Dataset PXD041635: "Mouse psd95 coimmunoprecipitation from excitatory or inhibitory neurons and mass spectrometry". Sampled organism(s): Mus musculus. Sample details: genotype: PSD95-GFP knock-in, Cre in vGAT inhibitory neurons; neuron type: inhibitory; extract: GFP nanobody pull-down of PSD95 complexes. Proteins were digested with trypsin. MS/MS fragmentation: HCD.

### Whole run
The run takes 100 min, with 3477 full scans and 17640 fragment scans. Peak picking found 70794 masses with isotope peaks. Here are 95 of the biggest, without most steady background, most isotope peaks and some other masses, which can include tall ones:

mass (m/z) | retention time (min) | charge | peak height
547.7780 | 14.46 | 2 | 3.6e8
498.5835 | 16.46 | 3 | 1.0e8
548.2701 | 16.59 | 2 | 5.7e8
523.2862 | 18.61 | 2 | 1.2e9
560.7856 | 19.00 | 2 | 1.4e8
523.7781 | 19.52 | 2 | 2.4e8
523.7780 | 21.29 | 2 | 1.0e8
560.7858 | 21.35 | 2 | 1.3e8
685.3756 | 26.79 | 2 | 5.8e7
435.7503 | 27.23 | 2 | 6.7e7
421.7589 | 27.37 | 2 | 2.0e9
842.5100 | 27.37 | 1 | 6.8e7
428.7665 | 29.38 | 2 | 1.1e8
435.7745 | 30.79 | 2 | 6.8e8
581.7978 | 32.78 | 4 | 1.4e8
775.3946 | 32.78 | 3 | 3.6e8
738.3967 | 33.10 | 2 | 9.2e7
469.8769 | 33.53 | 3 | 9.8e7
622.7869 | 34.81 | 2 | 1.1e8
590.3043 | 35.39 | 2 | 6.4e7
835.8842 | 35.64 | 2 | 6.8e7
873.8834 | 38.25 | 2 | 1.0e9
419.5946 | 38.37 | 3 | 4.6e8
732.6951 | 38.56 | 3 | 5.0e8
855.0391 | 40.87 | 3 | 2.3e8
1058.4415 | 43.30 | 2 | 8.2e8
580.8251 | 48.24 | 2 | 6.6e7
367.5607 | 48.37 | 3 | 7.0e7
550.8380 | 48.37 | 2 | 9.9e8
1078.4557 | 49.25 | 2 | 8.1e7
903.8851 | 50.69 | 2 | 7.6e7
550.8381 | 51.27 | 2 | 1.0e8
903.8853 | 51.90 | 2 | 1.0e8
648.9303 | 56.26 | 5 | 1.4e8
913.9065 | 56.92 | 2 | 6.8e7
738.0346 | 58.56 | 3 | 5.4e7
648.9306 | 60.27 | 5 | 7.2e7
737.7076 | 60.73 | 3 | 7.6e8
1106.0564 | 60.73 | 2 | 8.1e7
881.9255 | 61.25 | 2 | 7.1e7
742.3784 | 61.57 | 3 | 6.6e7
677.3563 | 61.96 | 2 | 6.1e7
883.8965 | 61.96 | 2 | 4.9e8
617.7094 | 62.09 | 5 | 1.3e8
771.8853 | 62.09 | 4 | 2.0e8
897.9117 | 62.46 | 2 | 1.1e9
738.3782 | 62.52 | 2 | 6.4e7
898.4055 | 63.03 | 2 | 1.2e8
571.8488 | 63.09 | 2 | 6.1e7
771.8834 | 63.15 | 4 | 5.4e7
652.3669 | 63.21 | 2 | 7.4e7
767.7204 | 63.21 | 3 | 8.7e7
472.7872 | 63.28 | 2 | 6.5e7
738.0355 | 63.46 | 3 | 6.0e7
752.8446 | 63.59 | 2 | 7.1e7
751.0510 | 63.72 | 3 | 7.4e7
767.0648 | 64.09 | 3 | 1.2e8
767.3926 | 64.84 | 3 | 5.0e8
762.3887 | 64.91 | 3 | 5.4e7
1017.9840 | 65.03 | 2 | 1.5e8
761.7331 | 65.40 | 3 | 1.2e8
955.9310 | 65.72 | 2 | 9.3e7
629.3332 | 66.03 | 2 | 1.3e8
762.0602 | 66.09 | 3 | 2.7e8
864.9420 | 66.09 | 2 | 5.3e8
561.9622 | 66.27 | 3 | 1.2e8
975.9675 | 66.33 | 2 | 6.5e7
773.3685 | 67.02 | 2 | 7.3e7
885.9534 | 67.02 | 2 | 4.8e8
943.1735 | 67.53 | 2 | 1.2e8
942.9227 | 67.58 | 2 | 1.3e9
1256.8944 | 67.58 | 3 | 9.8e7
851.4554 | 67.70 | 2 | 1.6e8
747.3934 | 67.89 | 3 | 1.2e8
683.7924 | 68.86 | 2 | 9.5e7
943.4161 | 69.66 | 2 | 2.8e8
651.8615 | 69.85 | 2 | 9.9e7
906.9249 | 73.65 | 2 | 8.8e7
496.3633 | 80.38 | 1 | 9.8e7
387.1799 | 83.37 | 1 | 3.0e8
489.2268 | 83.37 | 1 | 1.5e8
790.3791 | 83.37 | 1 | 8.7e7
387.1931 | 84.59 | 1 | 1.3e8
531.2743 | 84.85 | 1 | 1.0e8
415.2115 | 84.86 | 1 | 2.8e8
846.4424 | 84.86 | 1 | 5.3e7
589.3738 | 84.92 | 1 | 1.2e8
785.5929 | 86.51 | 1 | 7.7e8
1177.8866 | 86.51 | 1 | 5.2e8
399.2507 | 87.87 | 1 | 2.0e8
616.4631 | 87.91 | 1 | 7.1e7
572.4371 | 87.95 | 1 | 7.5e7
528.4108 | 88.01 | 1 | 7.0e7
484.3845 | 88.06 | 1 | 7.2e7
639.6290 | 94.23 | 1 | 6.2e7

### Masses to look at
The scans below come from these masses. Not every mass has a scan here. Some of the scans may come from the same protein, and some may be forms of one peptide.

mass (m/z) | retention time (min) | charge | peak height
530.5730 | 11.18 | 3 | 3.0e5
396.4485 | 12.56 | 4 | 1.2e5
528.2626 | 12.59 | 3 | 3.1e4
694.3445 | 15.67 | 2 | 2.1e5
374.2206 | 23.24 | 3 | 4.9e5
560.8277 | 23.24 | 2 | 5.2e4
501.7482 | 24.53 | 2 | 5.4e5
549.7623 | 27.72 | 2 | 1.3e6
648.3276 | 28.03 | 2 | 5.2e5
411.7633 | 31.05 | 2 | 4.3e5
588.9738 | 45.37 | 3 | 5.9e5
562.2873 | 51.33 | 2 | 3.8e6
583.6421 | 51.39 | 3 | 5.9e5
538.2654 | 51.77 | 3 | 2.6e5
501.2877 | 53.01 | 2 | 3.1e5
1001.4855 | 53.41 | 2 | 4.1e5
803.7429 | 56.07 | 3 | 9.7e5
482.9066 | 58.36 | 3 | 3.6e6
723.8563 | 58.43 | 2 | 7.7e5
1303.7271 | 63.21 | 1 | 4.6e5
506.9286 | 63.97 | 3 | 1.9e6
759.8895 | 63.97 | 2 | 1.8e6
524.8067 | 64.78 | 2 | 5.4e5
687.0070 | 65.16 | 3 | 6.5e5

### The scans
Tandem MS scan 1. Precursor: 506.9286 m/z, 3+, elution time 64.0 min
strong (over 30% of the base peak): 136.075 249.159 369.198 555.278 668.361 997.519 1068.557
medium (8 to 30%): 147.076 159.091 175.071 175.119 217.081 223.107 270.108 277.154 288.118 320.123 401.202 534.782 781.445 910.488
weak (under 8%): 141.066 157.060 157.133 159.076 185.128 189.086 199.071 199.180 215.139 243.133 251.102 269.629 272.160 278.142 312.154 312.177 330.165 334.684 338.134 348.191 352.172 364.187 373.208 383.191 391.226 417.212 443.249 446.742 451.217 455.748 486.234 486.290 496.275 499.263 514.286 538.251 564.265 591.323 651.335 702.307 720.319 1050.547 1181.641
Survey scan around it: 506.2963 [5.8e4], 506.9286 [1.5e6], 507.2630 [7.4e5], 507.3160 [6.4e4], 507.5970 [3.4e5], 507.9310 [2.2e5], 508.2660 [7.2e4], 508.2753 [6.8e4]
What each peak is: 136.075 imm(Y) | 141.066 int AS-H2O | 147.076 a2+ | 157.060 b2-H2O+ | 157.133 int LA-CO | 159.076 int AS | 159.091 imm(W) | 175.071 b2+ | 175.119 y1+ | 185.128 int LA | 189.086 int SE-CO | 199.071 int SE-H2O | 215.139 int EI-CO | 217.081 int SE | 223.107 int SY-CO | 243.133 int EI | 249.159 int YL-CO | 251.102 int SY | 269.629 y4-NH3++ | 270.108 int ASE-H2O | 272.160 int LAS | 277.154 int YL | 278.142 y4++ | 288.118 int ASE | 312.154 int SEI-H2O | 312.177 y2+ | 320.123 b3-H2O+ | 330.165 int SEI | 334.684 y5++ | 338.134 b3+ | 348.191 int YLA | 352.172 y3-NH3+ | 364.187 int SYL | 369.198 y3+ | 391.226 y6++ | 401.202 int LASE | 443.249 int SEIL | 446.742 y7-H2O++ | 451.217 b4+ | 455.748 y7++ | 499.263 y8++ | 534.782 y9++ | 538.251 y4-NH3+ | 555.278 y4+ | 591.323 y10++ | 651.335 y5-NH3+ | 668.361 y5+ | 720.319 b7-H2O+ | 781.445 y6+ | 910.488 y7+ | 997.519 y8+ | 1050.547 y9-H2O+ | 1068.557 y9+ | 1181.641 y10+
Call: SSYLASEILWGHR 0.99

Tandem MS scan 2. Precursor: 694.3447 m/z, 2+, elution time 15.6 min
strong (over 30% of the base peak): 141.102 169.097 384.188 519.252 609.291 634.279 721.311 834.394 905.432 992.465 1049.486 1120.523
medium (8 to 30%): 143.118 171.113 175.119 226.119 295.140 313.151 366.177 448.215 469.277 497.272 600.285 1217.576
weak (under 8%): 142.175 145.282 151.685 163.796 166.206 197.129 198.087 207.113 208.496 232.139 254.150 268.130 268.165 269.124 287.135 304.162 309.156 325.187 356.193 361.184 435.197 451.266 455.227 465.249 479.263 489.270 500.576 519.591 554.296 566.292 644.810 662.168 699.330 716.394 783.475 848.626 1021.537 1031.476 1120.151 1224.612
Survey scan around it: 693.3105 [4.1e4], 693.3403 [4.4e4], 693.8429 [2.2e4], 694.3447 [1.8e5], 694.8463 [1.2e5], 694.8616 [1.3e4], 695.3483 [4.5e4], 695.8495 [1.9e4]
What each peak is: 141.102 int AP-CO | 143.118 a2+ | 169.097 int AP | 171.113 b2+ | 175.119 y1+ | 226.119 int PAG | 268.165 b3+ | 287.135 y2-NH3+ | 304.162 y2+ | 313.151 int PAGS | 361.184 y3+ | 384.188 int PAGSA | 448.215 y4+ | 465.249 b6-H2O+ | 497.272 int PAGSAI | 519.252 y5+ | 554.296 b7+ | 600.285 y13-H2O++ | 609.291 y13++ | 634.279 y6+ | 644.810 y14++ | 721.311 y7+ | 834.394 y8+ | 905.432 y9+ | 992.465 y10+ | 1031.476 y11-H2O+ | 1049.486 y11+ | 1120.523 y12+ | 1217.576 y13+
Call: VAPAGSAISN(deam)ASGER 0.99

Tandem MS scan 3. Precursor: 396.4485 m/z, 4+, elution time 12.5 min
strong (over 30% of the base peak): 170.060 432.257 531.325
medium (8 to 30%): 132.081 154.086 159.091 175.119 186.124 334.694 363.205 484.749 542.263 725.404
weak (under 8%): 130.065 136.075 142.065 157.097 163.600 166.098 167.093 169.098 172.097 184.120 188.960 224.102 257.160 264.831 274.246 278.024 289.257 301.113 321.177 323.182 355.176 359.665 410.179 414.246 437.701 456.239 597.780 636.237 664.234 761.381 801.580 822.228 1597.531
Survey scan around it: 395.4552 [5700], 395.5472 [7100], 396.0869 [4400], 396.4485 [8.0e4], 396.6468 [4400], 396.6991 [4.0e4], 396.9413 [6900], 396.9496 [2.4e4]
What each peak is: 157.097 int VG | 159.091 imm(W) | 175.119 y1+ | 186.124 int GK | 257.160 y2-NH3+ | 301.113 int QDG | 334.694 y6++ | 355.176 b3-NH3+ | 363.205 y7++ | 414.246 y4-H2O+ | 432.257 y4+ | 456.239 y9++ | 484.749 y10++ | 531.325 y5+ | 542.263 y11++ | 597.780 y12-NH3++ | 725.404 y7+
Call: WGKQDGGEGHVGTVR 0.99

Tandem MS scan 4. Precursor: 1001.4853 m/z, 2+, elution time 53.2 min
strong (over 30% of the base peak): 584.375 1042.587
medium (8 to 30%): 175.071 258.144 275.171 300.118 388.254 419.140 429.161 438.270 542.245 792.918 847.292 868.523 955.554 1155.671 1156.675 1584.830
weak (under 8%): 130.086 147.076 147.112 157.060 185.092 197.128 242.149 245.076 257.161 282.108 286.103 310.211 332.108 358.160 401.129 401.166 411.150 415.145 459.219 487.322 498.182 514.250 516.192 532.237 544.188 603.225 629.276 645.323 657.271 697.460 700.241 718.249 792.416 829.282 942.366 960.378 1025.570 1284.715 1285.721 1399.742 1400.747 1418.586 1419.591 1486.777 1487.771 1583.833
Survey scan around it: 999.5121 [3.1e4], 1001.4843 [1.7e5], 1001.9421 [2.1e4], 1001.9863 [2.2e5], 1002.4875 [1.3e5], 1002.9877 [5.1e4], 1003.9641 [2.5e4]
What each peak is: 130.086 y1-NH3+ | 147.076 a2+ | 147.112 y1+ | 157.060 b2-H2O+ | 175.071 b2+ | 185.092 int PS | 197.128 int PV | 242.149 int LQ | 245.076 int ED | 257.161 y2-H2O+ | 258.144 y2-NH3+ | 275.171 y2+ | 282.108 int DPS-H2O | 286.103 b3-H2O+ | 300.118 int DPS | 310.211 int IPV | 332.108 int SED | 358.160 int DEI | 388.254 y3+ | 401.129 b4-H2O+ | 415.145 int DPSD | 419.140 b4+ | 429.161 int SEDP | 438.270 int PVLQ | 487.322 y4+ | 498.182 b5-H2O+ | 516.192 b5+ | 542.245 int PSDEI | 584.375 y5+ | 603.225 b6+ | 629.276 int PSDEIS | 697.460 y6+ | 700.241 b7-H2O+ | 718.249 b7+ | 792.416 y15++ | 829.282 b8-H2O+ | 847.292 b8+ | 868.523 y8+ | 942.366 b9-H2O+ | 955.554 y9+ | 960.378 b9+ | 1042.587 y10+ | 1155.671 y11+ | 1156.675 y11+ iso1 | 1284.715 y12+ | 1285.721 y12+ iso1 | 1399.742 y13+ | 1400.747 y13+ iso1 | 1418.586 b14+ | 1419.591 b14+ iso1 | 1486.777 y14+ | 1487.771 y14+ iso1 | 1583.833 y15+
Call: SSEDPSDEISSGNIPVLQK 0.99

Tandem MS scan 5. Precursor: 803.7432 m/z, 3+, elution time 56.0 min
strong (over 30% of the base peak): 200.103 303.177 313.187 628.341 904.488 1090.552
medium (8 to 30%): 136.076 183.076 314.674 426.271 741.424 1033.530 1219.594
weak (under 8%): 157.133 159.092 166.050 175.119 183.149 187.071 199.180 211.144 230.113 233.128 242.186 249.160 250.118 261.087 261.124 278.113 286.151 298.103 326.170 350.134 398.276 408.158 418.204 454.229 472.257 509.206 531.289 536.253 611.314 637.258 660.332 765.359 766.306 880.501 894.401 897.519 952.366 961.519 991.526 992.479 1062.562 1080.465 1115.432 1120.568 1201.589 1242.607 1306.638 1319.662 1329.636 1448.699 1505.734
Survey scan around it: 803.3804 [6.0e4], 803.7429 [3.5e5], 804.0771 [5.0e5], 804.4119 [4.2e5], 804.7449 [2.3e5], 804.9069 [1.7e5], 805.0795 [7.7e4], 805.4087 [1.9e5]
What each peak is: 136.076 imm(Y) | 175.119 y1+ | 183.076 b2-NH3+ | 183.149 int LP-CO | 187.071 int EG | 200.103 b2+ | 211.144 int LP | 230.113 int TQ | 233.128 int PY-CO | 242.186 int IK | 261.124 int PY | 286.151 y2-NH3+ | 303.177 y2+ | 313.187 b3+ | 314.674 y5++ | 326.170 int PLD | 350.134 int GEY | 398.276 a4+ | 408.158 int PYM(ox) | 418.204 y3+ | 426.271 b4+ | 454.229 int PLDQ | 472.257 b8-H2O++ | 509.206 int PYM(ox)T | 531.289 y4+ | 536.253 int KPYM(ox) | 611.314 y5-NH3+ | 628.341 y5+ | 660.332 b11++ | 741.424 y6+ | 766.306 int PYM(ox)TQE | 897.519 b8-CH4SO+ | 904.488 y7+ | 961.519 b8+ | 992.479 y16++ | 1033.530 y8+ | 1062.562 b9+ | 1090.552 y9+ | 1201.589 y10-H2O+ | 1219.594 y10+ | 1319.662 b11+ | 1329.636 y11-H2O+ | 1448.699 y12+ | 1505.734 b13+
Call: AQLIKPYM(ox)TQEGEYLPLDQR 0.99

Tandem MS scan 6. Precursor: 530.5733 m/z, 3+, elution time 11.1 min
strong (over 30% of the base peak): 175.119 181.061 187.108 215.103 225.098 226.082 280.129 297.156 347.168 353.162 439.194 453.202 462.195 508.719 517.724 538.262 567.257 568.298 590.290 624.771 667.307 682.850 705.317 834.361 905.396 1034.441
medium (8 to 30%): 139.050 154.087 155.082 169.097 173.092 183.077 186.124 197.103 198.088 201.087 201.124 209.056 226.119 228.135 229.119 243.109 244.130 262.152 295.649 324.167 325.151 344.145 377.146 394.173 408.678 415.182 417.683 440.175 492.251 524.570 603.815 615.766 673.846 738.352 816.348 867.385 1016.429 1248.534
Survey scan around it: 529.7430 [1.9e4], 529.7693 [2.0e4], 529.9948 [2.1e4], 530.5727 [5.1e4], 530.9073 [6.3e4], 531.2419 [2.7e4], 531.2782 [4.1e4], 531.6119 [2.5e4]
What each peak is: 173.092 int EA-CO | 175.119 y1+ | 183.077 int EA-H2O | 187.108 int VD-CO | 201.087 int EA | 201.124 int VE-CO | 215.103 int VD | 225.098 b2-H2O+ | 226.082 b2-NH3+ | 229.119 int VE | 243.109 b2+ | 244.130 int DK | 295.649 y5++ | 324.167 b3-H2O+ | 325.151 b3-NH3+ | 344.145 int DVE | 347.168 y3+ | 353.162 y6++ | 408.678 y7-H2O++ | 415.182 int DVEA | 417.683 y7++ | 439.194 b4-H2O+ | 440.175 b4-NH3+ | 453.202 y8++ | 462.195 y4+ | 508.719 y9-H2O++ | 517.724 y9++ | 524.570 parent-H2O+++ | 538.262 b5-H2O+ | 567.257 y10++ | 590.290 y5+ | 615.766 y11-H2O++ | 624.771 y11++ | 667.307 b6-H2O+ | 705.317 y6+ | 816.348 y7-H2O+ | 834.361 y7+ | 867.385 b8-H2O+ | 905.396 y8+ | 1016.429 y9-H2O+ | 1034.441 y9+ | 1248.534 y11+
Call: QNVDVEAEDKDGDR 0.99

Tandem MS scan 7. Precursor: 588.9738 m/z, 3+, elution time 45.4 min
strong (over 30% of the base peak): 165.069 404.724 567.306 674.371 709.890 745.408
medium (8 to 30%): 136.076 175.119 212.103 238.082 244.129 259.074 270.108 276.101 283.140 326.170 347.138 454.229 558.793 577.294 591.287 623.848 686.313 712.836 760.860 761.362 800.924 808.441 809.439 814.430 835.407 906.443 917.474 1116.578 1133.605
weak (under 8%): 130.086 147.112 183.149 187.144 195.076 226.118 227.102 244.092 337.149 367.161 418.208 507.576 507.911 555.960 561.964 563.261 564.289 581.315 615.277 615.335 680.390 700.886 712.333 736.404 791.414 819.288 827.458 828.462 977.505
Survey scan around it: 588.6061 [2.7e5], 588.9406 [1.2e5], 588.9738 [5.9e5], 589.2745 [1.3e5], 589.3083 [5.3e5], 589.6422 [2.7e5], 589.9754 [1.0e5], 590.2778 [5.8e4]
What each peak is: 136.076 imm(Y) | 175.119 y1+ | 212.103 b2-CH4SO+ | 226.118 int AAT-H2O | 244.129 int AAT | 259.074 b2-NH3+ | 276.101 b2+ | 283.140 b3-CH4SO+ | 326.170 int PLD | 347.138 b3+ | 404.724 y6++ | 558.793 y9-NH3++ | 564.289 y4-NH3+ | 567.306 y9++ | 581.315 y4+ | 615.277 b6-NH3+ | 615.335 y10-NH3++ | 623.848 y10++ | 674.371 y11++ | 700.886 y12-H2O++ | 709.890 y12++ | 712.333 b7-NH3+ | 736.404 y13-H2O++ | 745.408 y13++ | 791.414 y6-NH3+ | 800.924 y14-NH3++ | 808.441 y6+ | 809.439 y14++ | 906.443 y7-NH3+ | 1116.578 y9-NH3+ | 1133.605 y9+
Call: M(ox)QAATLPLDNISYRR 0.99

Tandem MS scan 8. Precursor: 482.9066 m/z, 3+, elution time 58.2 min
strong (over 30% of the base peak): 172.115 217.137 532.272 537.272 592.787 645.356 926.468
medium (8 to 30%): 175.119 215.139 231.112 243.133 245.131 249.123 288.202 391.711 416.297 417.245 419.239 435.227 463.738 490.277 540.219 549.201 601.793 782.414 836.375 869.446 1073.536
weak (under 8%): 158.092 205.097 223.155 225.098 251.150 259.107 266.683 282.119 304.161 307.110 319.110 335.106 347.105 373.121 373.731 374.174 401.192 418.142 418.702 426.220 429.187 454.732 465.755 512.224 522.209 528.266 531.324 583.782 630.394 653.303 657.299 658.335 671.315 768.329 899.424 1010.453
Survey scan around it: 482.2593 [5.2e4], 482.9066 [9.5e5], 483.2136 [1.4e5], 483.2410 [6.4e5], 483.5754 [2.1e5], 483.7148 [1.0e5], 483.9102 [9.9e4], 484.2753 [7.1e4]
What each peak is: 158.092 y1-NH3+ | 175.119 y1+ | 205.097 int FG | 215.139 int LE-CO | 217.137 a2+ | 223.155 int HL-CO | 225.098 int SH | 243.133 int LE | 245.131 b2+ | 251.150 int HL | 282.119 int GSH | 304.161 y2+ | 374.174 b3+ | 391.711 y6++ | 417.245 y3+ | 426.220 y7-H2O++ | 429.187 int FGSH | 435.227 y7++ | 454.732 y8-H2O++ | 463.738 y8++ | 528.266 y9-H2O++ | 532.272 y4+ | 537.272 y9++ | 592.787 y10-H2O++ | 601.793 y10++ | 645.356 y5+ | 658.335 y11++ | 782.414 y6+ | 869.446 y7+ | 926.468 y8+ | 1073.536 y9+
Call: MLEFGSHLDLER 0.99

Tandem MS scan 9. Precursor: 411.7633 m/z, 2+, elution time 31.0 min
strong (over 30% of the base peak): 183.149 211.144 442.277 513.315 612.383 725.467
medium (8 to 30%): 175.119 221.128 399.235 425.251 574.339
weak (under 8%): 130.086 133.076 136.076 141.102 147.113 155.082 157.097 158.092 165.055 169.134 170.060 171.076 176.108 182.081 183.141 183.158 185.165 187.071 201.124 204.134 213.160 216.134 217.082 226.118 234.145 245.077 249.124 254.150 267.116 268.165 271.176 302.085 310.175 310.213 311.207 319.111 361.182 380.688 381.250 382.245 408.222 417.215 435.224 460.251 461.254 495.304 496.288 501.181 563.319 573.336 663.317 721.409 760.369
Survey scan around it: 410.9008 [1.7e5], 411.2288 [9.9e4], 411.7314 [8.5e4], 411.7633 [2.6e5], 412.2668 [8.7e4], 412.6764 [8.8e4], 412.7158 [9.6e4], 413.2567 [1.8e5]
What each peak is: 155.082 int PG | 158.092 y1-NH3+ | 175.119 y1+ | 183.149 a2+ | 185.165 int LV-CO | 211.144 b2+ | 213.160 int LV | 226.118 int APG | 268.165 int VAP | 271.176 y2-NH3+ | 310.213 b3+ | 381.250 b4+ | 425.251 y4-NH3+ | 442.277 y4+ | 496.288 y5-NH3+ | 513.315 y5+ | 612.383 y6+ | 725.467 y7+
Call: PLVAPGIR 0.85; LPVPLQR 0.10
Different peptides fit this precursor.

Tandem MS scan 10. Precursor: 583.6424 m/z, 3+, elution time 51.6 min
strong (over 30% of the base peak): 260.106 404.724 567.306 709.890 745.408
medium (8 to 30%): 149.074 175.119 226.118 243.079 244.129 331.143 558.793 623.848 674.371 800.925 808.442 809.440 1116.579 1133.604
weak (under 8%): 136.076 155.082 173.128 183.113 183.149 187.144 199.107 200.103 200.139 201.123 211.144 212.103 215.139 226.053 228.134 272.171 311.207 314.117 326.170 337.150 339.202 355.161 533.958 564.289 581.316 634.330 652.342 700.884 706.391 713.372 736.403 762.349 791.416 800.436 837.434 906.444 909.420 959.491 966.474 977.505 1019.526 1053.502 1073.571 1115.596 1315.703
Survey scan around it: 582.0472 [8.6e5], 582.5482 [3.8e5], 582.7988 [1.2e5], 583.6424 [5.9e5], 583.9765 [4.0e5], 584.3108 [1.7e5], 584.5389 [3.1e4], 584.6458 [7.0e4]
Relative to scan 7, the neutral mass is about 15.99 Da lighter. Shared peaks include scan 7's y6++, y9+, y9++, y10++, y11++, y12++, y13++ and y14++. Moved by the same mass: that scan's b2+ to 260.106, b3+ to 331.143.
What each peak is: 136.076 imm(Y) | 173.128 int IS-CO | 175.119 y1+ | 183.113 int IS-H2O | 183.149 int LP-CO | 187.144 int TL-CO | 200.103 int QA | 200.139 int NI-CO | 201.123 int IS | 211.144 int LP | 215.139 int TL | 226.118 int AAT-H2O | 228.134 int NI | 243.079 b2-NH3+ | 244.129 int AAT | 260.106 b2+ | 314.117 b3-NH3+ | 326.170 int PLD | 331.143 b3+ | 404.724 y6++ | 558.793 y9-NH3++ | 564.289 y4-NH3+ | 567.306 y9++ | 581.316 y4+ | 623.848 y10++ | 674.371 y11++ | 700.884 y12-H2O++ | 709.890 y12++ | 736.403 y13-H2O++ | 745.408 y13++ | 791.416 y6-NH3+ | 800.436 y14-H2O++ | 800.925 y14-NH3++ | 808.442 y6+ | 809.440 y14++ | 906.444 y7-NH3+ | 1019.526 y8-NH3+ | 1115.596 y9-H2O+ | 1116.579 y9-NH3+ | 1133.604 y9+
Call: MQAATLPLDNISYRR 0.99

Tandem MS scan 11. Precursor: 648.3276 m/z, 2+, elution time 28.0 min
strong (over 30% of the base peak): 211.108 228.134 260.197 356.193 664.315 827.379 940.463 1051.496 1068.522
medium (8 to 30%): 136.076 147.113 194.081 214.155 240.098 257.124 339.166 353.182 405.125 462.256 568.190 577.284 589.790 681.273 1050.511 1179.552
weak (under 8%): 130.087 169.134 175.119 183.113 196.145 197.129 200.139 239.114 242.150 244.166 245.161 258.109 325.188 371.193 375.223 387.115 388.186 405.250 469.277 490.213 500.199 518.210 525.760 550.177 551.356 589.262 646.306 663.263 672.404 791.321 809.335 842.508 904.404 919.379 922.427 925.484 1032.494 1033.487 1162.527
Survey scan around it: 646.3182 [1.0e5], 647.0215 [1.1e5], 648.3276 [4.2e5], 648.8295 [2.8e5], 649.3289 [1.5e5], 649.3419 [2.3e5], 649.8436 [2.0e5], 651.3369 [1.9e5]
What each peak is: 130.087 y1-NH3+ | 136.076 imm(Y) | 147.113 y1+ | 200.139 a2+ | 211.108 b2-NH3+ | 214.155 int QI-CO | 228.134 b2+ | 242.150 int QI | 257.124 int QQ | 260.197 y2+ | 339.166 b3-NH3+ | 356.193 b3+ | 375.223 y3+ | 405.125 int SDSD | 462.256 y4+ | 469.277 b4+ | 525.760 y9-H2O++ | 577.284 y5+ | 589.790 y10-H2O++ | 646.306 y6-H2O+ | 664.315 y6+ | 827.379 y7+ | 904.404 b8-NH3+ | 940.463 y8+ | 1050.511 y9-H2O+ | 1051.496 y9-NH3+ | 1068.522 y9+ | 1179.552 y10-NH3+
Call: VQQIYSDSDLK 0.99

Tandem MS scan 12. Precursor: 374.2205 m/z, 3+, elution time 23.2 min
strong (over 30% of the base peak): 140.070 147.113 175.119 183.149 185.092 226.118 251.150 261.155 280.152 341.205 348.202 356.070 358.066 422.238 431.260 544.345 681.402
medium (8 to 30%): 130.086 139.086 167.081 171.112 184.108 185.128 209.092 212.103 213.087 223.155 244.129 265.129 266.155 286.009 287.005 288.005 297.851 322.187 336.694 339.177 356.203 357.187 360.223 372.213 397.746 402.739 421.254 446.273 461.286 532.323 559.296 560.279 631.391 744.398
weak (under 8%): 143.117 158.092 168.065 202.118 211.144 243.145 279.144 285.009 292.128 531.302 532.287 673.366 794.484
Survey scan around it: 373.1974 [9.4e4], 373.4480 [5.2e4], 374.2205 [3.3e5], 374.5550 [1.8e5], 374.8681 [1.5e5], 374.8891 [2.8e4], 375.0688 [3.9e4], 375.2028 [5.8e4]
What each peak is: 130.086 y1-NH3+ | 143.117 int AV-CO | 147.113 y1+ | 171.112 int AV | 183.149 int PL-CO | 185.128 int IA | 202.118 a2+ | 211.144 int PL | 212.103 b2-H2O+ | 213.087 b2-NH3+ | 223.155 int LH-CO | 243.145 y2-H2O+ | 244.129 y2-NH3+ | 251.150 int LH | 261.155 y2+ | 280.152 b5-H2O++ | 297.851 y8+++ | 322.187 int HIA | 336.694 b6-H2O++ | 341.205 y6++ | 348.202 int PLH | 360.223 y3+ | 372.213 b7-H2O++ | 397.746 y7++ | 421.254 int HIAV | 422.238 b4-H2O+ | 431.260 y4+ | 446.273 y8++ | 461.286 int PLHI | 532.323 int PLHIA | 544.345 y5+ | 559.296 b5-H2O+ | 560.279 b5-NH3+ | 631.391 int PLHIAV | 673.366 b6-NH3+ | 681.402 y6+ | 744.398 b7-NH3+ | 794.484 y7+
Call: QTPLHIAVNK 0.99

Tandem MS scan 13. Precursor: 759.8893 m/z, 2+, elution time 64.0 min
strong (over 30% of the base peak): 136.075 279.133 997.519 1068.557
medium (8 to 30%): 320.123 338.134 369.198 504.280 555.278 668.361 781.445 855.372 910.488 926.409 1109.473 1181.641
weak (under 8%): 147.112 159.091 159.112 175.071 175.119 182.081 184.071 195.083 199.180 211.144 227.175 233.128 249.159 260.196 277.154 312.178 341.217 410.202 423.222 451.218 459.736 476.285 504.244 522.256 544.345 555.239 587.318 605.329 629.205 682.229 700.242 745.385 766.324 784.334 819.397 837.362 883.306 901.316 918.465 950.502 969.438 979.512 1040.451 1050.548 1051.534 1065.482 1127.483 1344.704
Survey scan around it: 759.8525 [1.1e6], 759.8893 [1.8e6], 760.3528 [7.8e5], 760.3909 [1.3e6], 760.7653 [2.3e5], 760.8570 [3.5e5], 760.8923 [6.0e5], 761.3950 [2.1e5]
Same neutral mass as scan 1, in a different charge state and at about the same time. Recurring here: scan 1's y3+, y4+, y5+, y6+, y7+, y8+, y9+ and y10+.
What each peak is: 136.075 imm(Y) | 159.091 imm(W) | 175.071 b2+ | 175.119 y1+ | 199.180 int IL-CO | 227.175 int IL | 249.159 int YL-CO | 277.154 int YL | 312.178 y2+ | 320.123 b3-H2O+ | 338.134 b3+ | 369.198 y3+ | 423.222 a4+ | 451.218 b4+ | 504.244 b5-H2O+ | 522.256 b5+ | 555.278 y4+ | 668.361 y5+ | 781.445 y6+ | 910.488 y7+ | 979.512 y8-H2O+ | 997.519 y8+ | 1050.548 y9-H2O+ | 1051.534 y9-NH3+ | 1068.557 y9+ | 1181.641 y10+ | 1344.704 y11+
Call: SSYLASEILWGHR 0.99

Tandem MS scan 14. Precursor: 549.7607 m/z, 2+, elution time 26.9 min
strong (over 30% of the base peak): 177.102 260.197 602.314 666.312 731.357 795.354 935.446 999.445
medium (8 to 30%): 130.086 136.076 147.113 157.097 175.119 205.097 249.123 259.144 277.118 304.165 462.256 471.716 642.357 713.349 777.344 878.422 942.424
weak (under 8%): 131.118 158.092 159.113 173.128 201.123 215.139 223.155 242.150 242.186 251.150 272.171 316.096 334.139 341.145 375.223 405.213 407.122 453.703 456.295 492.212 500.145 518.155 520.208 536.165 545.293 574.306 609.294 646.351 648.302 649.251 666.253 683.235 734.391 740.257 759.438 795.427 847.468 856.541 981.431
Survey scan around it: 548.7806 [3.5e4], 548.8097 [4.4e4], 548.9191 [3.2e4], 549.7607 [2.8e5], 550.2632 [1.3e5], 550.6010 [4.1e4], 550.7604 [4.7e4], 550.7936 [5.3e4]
What each peak is: 130.086 y1-NH3+ | 147.113 y1+ | 157.097 b2+ | 177.102 int GF-CO | 205.097 int GF | 242.186 y2-H2O+ | 249.123 int FE-CO | 260.197 y2+ | 277.118 int FE | 304.165 b3+ | 334.139 int GFE | 375.223 y3+ | 407.122 int GM(ox)SD | 462.256 y4+ | 471.716 y8++ | 545.293 y5-CH4SO+ | 602.314 y6-CH4SO+ | 609.294 y5+ | 648.302 y6-H2O+ | 666.312 y6+ | 731.357 y7-CH4SO+ | 777.344 y7-H2O+ | 795.354 y7+ | 878.422 y8-CH4SO+ | 935.446 y9-CH4SO+ | 942.424 y8+ | 981.431 y9-H2O+ | 999.445 y9+
Call: VGFEGM(ox)SDLK 0.99

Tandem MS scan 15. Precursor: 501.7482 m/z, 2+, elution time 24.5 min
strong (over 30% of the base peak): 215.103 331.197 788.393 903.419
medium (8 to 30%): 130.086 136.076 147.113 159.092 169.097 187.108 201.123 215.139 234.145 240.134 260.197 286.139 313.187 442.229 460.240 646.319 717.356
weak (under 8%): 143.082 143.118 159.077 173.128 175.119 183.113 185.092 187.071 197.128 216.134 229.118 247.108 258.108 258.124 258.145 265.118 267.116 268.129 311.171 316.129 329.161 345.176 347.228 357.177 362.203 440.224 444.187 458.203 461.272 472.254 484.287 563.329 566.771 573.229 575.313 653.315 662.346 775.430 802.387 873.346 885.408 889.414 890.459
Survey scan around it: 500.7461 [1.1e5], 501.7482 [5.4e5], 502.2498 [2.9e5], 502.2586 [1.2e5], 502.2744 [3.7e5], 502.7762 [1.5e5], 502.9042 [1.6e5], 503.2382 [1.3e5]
What each peak is: 130.086 y1-NH3+ | 143.082 int AA | 147.113 y1+ | 159.077 int DA-CO | 159.092 imm(W) | 185.092 int PS | 187.071 int DA | 187.108 a2+ | 215.103 b2+ | 216.134 y2-H2O+ | 234.145 y2+ | 258.108 int DAA | 258.124 int AW | 258.145 a3+ | 268.129 b3-H2O+ | 286.139 b3+ | 313.187 y3-H2O+ | 316.129 int WE | 329.161 int AAW | 331.197 y3+ | 357.177 b4+ | 442.229 y4-H2O+ | 444.187 int DAAW | 458.203 int AAWE | 460.240 y4+ | 646.319 y5+ | 717.356 y6+ | 788.393 y7+ | 885.408 y8-H2O+ | 903.419 y8+
Call: VDAAWEPSK 0.99

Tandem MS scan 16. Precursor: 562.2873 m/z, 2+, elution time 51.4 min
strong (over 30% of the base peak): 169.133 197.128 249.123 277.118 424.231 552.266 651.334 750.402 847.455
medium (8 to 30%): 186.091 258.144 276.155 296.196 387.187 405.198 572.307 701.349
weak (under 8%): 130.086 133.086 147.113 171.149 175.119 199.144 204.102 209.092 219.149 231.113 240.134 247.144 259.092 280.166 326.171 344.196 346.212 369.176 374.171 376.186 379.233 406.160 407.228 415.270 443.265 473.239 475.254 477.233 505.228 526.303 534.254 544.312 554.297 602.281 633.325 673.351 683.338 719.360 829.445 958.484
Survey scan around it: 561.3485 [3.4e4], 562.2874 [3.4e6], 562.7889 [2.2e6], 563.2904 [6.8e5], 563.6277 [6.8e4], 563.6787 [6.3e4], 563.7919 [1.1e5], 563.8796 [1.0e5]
What each peak is: 130.086 y1-NH3+ | 147.113 y1+ | 169.133 int PV-CO | 171.149 int VV-CO | 197.128 int PV | 199.144 int VV | 219.149 int VF-CO | 247.144 int VF | 249.123 a2+ | 258.144 y2-H2O+ | 259.092 int EE | 276.155 y2+ | 277.118 b2+ | 296.196 int PVV | 326.171 y5++ | 346.212 int VVF | 374.171 b3+ | 376.186 int VFE | 387.187 y3-H2O+ | 405.198 y3+ | 406.160 int FEE | 424.231 y7++ | 443.265 int PVVF | 473.239 b4+ | 475.254 int VVFE | 505.228 int VFEE | 534.254 y4-H2O+ | 544.312 a5+ | 552.266 y4+ | 554.297 b5-H2O+ | 572.307 b5+ | 633.325 y5-H2O+ | 651.334 y5+ | 701.349 int PVVFEE | 750.402 y6+ | 829.445 y7-H2O+ | 847.455 y7+ | 958.484 y8-H2O+
Call: FEPVVFEEK 0.99

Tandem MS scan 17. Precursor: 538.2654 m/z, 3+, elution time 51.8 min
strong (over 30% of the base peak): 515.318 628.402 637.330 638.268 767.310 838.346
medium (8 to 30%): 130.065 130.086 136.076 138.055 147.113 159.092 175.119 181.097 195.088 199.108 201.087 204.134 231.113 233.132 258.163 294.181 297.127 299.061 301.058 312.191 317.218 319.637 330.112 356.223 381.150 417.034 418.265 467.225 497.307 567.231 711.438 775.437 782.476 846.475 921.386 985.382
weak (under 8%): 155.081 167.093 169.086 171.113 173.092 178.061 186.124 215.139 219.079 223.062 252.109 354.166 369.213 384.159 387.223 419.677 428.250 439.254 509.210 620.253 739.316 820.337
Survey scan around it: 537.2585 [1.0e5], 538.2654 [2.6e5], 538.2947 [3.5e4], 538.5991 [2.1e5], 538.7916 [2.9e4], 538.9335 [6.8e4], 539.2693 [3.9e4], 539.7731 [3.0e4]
What each peak is: 130.086 y1-NH3+ | 147.113 y1+ | 159.092 imm(W) | 167.093 a2+ | 171.113 int LG | 173.092 int AE-CO | 181.097 int PT-H2O | 186.124 y2-H2O+ | 195.088 b2+ | 199.108 int PT | 201.087 int AE | 204.134 y2+ | 215.139 int TL | 219.079 int AM(ox) | 252.109 b3+ | 258.163 y5++ | 294.181 int LPT-H2O | 312.191 int LPT | 317.218 y3+ | 319.637 b6++ | 369.213 int PTLG | 381.150 b4+ | 384.159 b7++ | 418.265 y4+ | 419.677 b8++ | 497.307 y5-H2O+ | 515.318 y5+ | 567.231 b5+ | 620.253 b6-H2O+ | 628.402 y6+ | 638.268 b6+ | 711.438 y7-CH4SO+ | 739.316 a7+ | 767.310 b7+ | 775.437 y7+ | 782.476 y8-CH4SO+ | 820.337 b8-H2O+ | 838.346 b8+ | 846.475 y8+ | 921.386 b9-CH4SO+ | 985.382 b9+
Call: GHGEWAEAM(ox)LPTLGK 0.99

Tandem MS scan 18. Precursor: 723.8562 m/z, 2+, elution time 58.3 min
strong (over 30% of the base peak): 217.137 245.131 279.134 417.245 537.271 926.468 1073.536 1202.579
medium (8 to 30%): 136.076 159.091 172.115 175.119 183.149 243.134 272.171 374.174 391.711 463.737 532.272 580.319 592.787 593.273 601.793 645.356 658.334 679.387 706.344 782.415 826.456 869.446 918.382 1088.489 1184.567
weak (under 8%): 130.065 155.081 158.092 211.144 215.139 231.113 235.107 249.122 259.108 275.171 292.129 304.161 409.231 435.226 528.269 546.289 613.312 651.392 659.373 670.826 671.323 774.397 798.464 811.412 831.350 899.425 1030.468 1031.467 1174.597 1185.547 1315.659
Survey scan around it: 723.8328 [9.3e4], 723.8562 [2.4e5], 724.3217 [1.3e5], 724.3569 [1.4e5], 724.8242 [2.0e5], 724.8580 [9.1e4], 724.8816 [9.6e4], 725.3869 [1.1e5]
Same neutral mass as scan 8, in a different charge state and at about the same time. Shared peaks include scan 8's y7+, y7++, y8+, y8++, y9+, y9++, y10++ and y11++.
What each peak is: 158.092 y1-NH3+ | 175.119 y1+ | 215.139 int LE-CO | 217.137 a2+ | 243.134 int LE | 245.131 b2+ | 292.129 int FGS | 304.161 y2+ | 374.174 b3+ | 391.711 y6++ | 417.245 y3+ | 435.226 y7++ | 463.737 y8++ | 528.269 y9-H2O++ | 532.272 y4+ | 537.271 y9++ | 592.787 y10-H2O++ | 593.273 y10-NH3++ | 601.793 y10++ | 645.356 y5+ | 658.334 y11++ | 782.415 y6+ | 869.446 y7+ | 926.468 y8+ | 1030.468 b9+ | 1073.536 y9+ | 1184.567 y10-H2O+ | 1185.547 y10-NH3+ | 1202.579 y10+ | 1315.659 y11+
Call: MLEFGSHLDLER 0.99

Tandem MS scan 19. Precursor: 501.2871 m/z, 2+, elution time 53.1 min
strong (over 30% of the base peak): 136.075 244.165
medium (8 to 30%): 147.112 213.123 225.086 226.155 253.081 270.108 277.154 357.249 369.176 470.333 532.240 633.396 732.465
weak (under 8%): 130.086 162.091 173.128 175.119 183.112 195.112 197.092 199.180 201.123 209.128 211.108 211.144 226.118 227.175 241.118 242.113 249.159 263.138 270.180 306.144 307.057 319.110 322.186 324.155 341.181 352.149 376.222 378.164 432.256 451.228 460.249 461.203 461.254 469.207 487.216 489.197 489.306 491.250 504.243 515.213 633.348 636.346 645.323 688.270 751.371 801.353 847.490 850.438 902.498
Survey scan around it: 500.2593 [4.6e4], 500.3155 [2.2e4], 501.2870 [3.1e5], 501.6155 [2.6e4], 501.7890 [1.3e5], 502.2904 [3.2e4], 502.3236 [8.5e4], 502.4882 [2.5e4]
What each peak is: 130.086 y1-NH3+ | 147.112 y1+ | 226.155 y2-H2O+ | 244.165 y2+ | 357.249 y3+ | 470.333 y4+ | 504.243 a5+ | 515.213 b5-NH3+ | 532.240 b5+ | 645.323 b6+
Call: QSTSQLIPK 0.25

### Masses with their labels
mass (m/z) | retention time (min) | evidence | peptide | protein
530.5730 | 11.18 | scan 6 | QNVDVEAEDKDGDR | Mib1
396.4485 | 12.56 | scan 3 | WGKQDGGEGHVGTVR | Mib1
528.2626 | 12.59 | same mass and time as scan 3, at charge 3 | WGKQDGGEGHVGTVR | Mib1
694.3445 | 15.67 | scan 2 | VAPAGSAISN(deam)ASGER | Mib1
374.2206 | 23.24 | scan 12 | QTPLHIAVNK | Mib1
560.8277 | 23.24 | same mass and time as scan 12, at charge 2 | QTPLHIAVNK | Mib1
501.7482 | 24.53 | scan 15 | VDAAWEPSK | Mib1
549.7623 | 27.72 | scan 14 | VGFEGM(ox)SDLK | Mib1
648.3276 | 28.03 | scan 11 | VQQIYSDSDLK | Mib1
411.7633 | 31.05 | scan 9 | PLVAPGIR | -
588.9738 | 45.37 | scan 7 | M(ox)QAATLPLDNISYRR | Kcnj4
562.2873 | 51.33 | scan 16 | FEPVVFEEK | Kcnj4
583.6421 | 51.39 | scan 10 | MQAATLPLDNISYRR | Kcnj4
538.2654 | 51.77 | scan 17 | GHGEWAEAM(ox)LPTLGK | Mib1
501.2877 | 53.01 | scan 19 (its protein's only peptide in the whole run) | QSTSQLIPK (only a guess) | Sos1, if the peptide is right (rests on one peptide)
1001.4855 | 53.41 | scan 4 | SSEDPSDEISSGNIPVLQK | Mib1
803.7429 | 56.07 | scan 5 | AQLIKPYM(ox)TQEGEYLPLDQR | Kcnj4
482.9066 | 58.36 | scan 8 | MLEFGSHLDLER | Kcnj4
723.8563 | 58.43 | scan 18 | MLEFGSHLDLER | Kcnj4
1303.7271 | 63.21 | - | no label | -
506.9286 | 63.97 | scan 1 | SSYLASEILWGHR | Kcnj4
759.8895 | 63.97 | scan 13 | SSYLASEILWGHR | Kcnj4
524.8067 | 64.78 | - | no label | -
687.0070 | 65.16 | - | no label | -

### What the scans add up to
- Scans 1, 5, 7, 8, 10, 13, 16 and 18: 5 peptides of Inward rectifier potassium channel 4 (Kcnj4, P52189). These scans cover residues 220-239, 304-325 and 415-441 of its 445 residues.
- Scans 2, 3, 4, 6, 11, 12, 14, 15 and 17: 9 peptides of E3 ubiquitin-protein ligase MIB1 (Mib1, Q80SY4). These scans cover residues 26-40, 207-216, 354-368, 372-382, 400-414, 486-499, 531-540, 727-735 and 918-936 of its 1006 residues.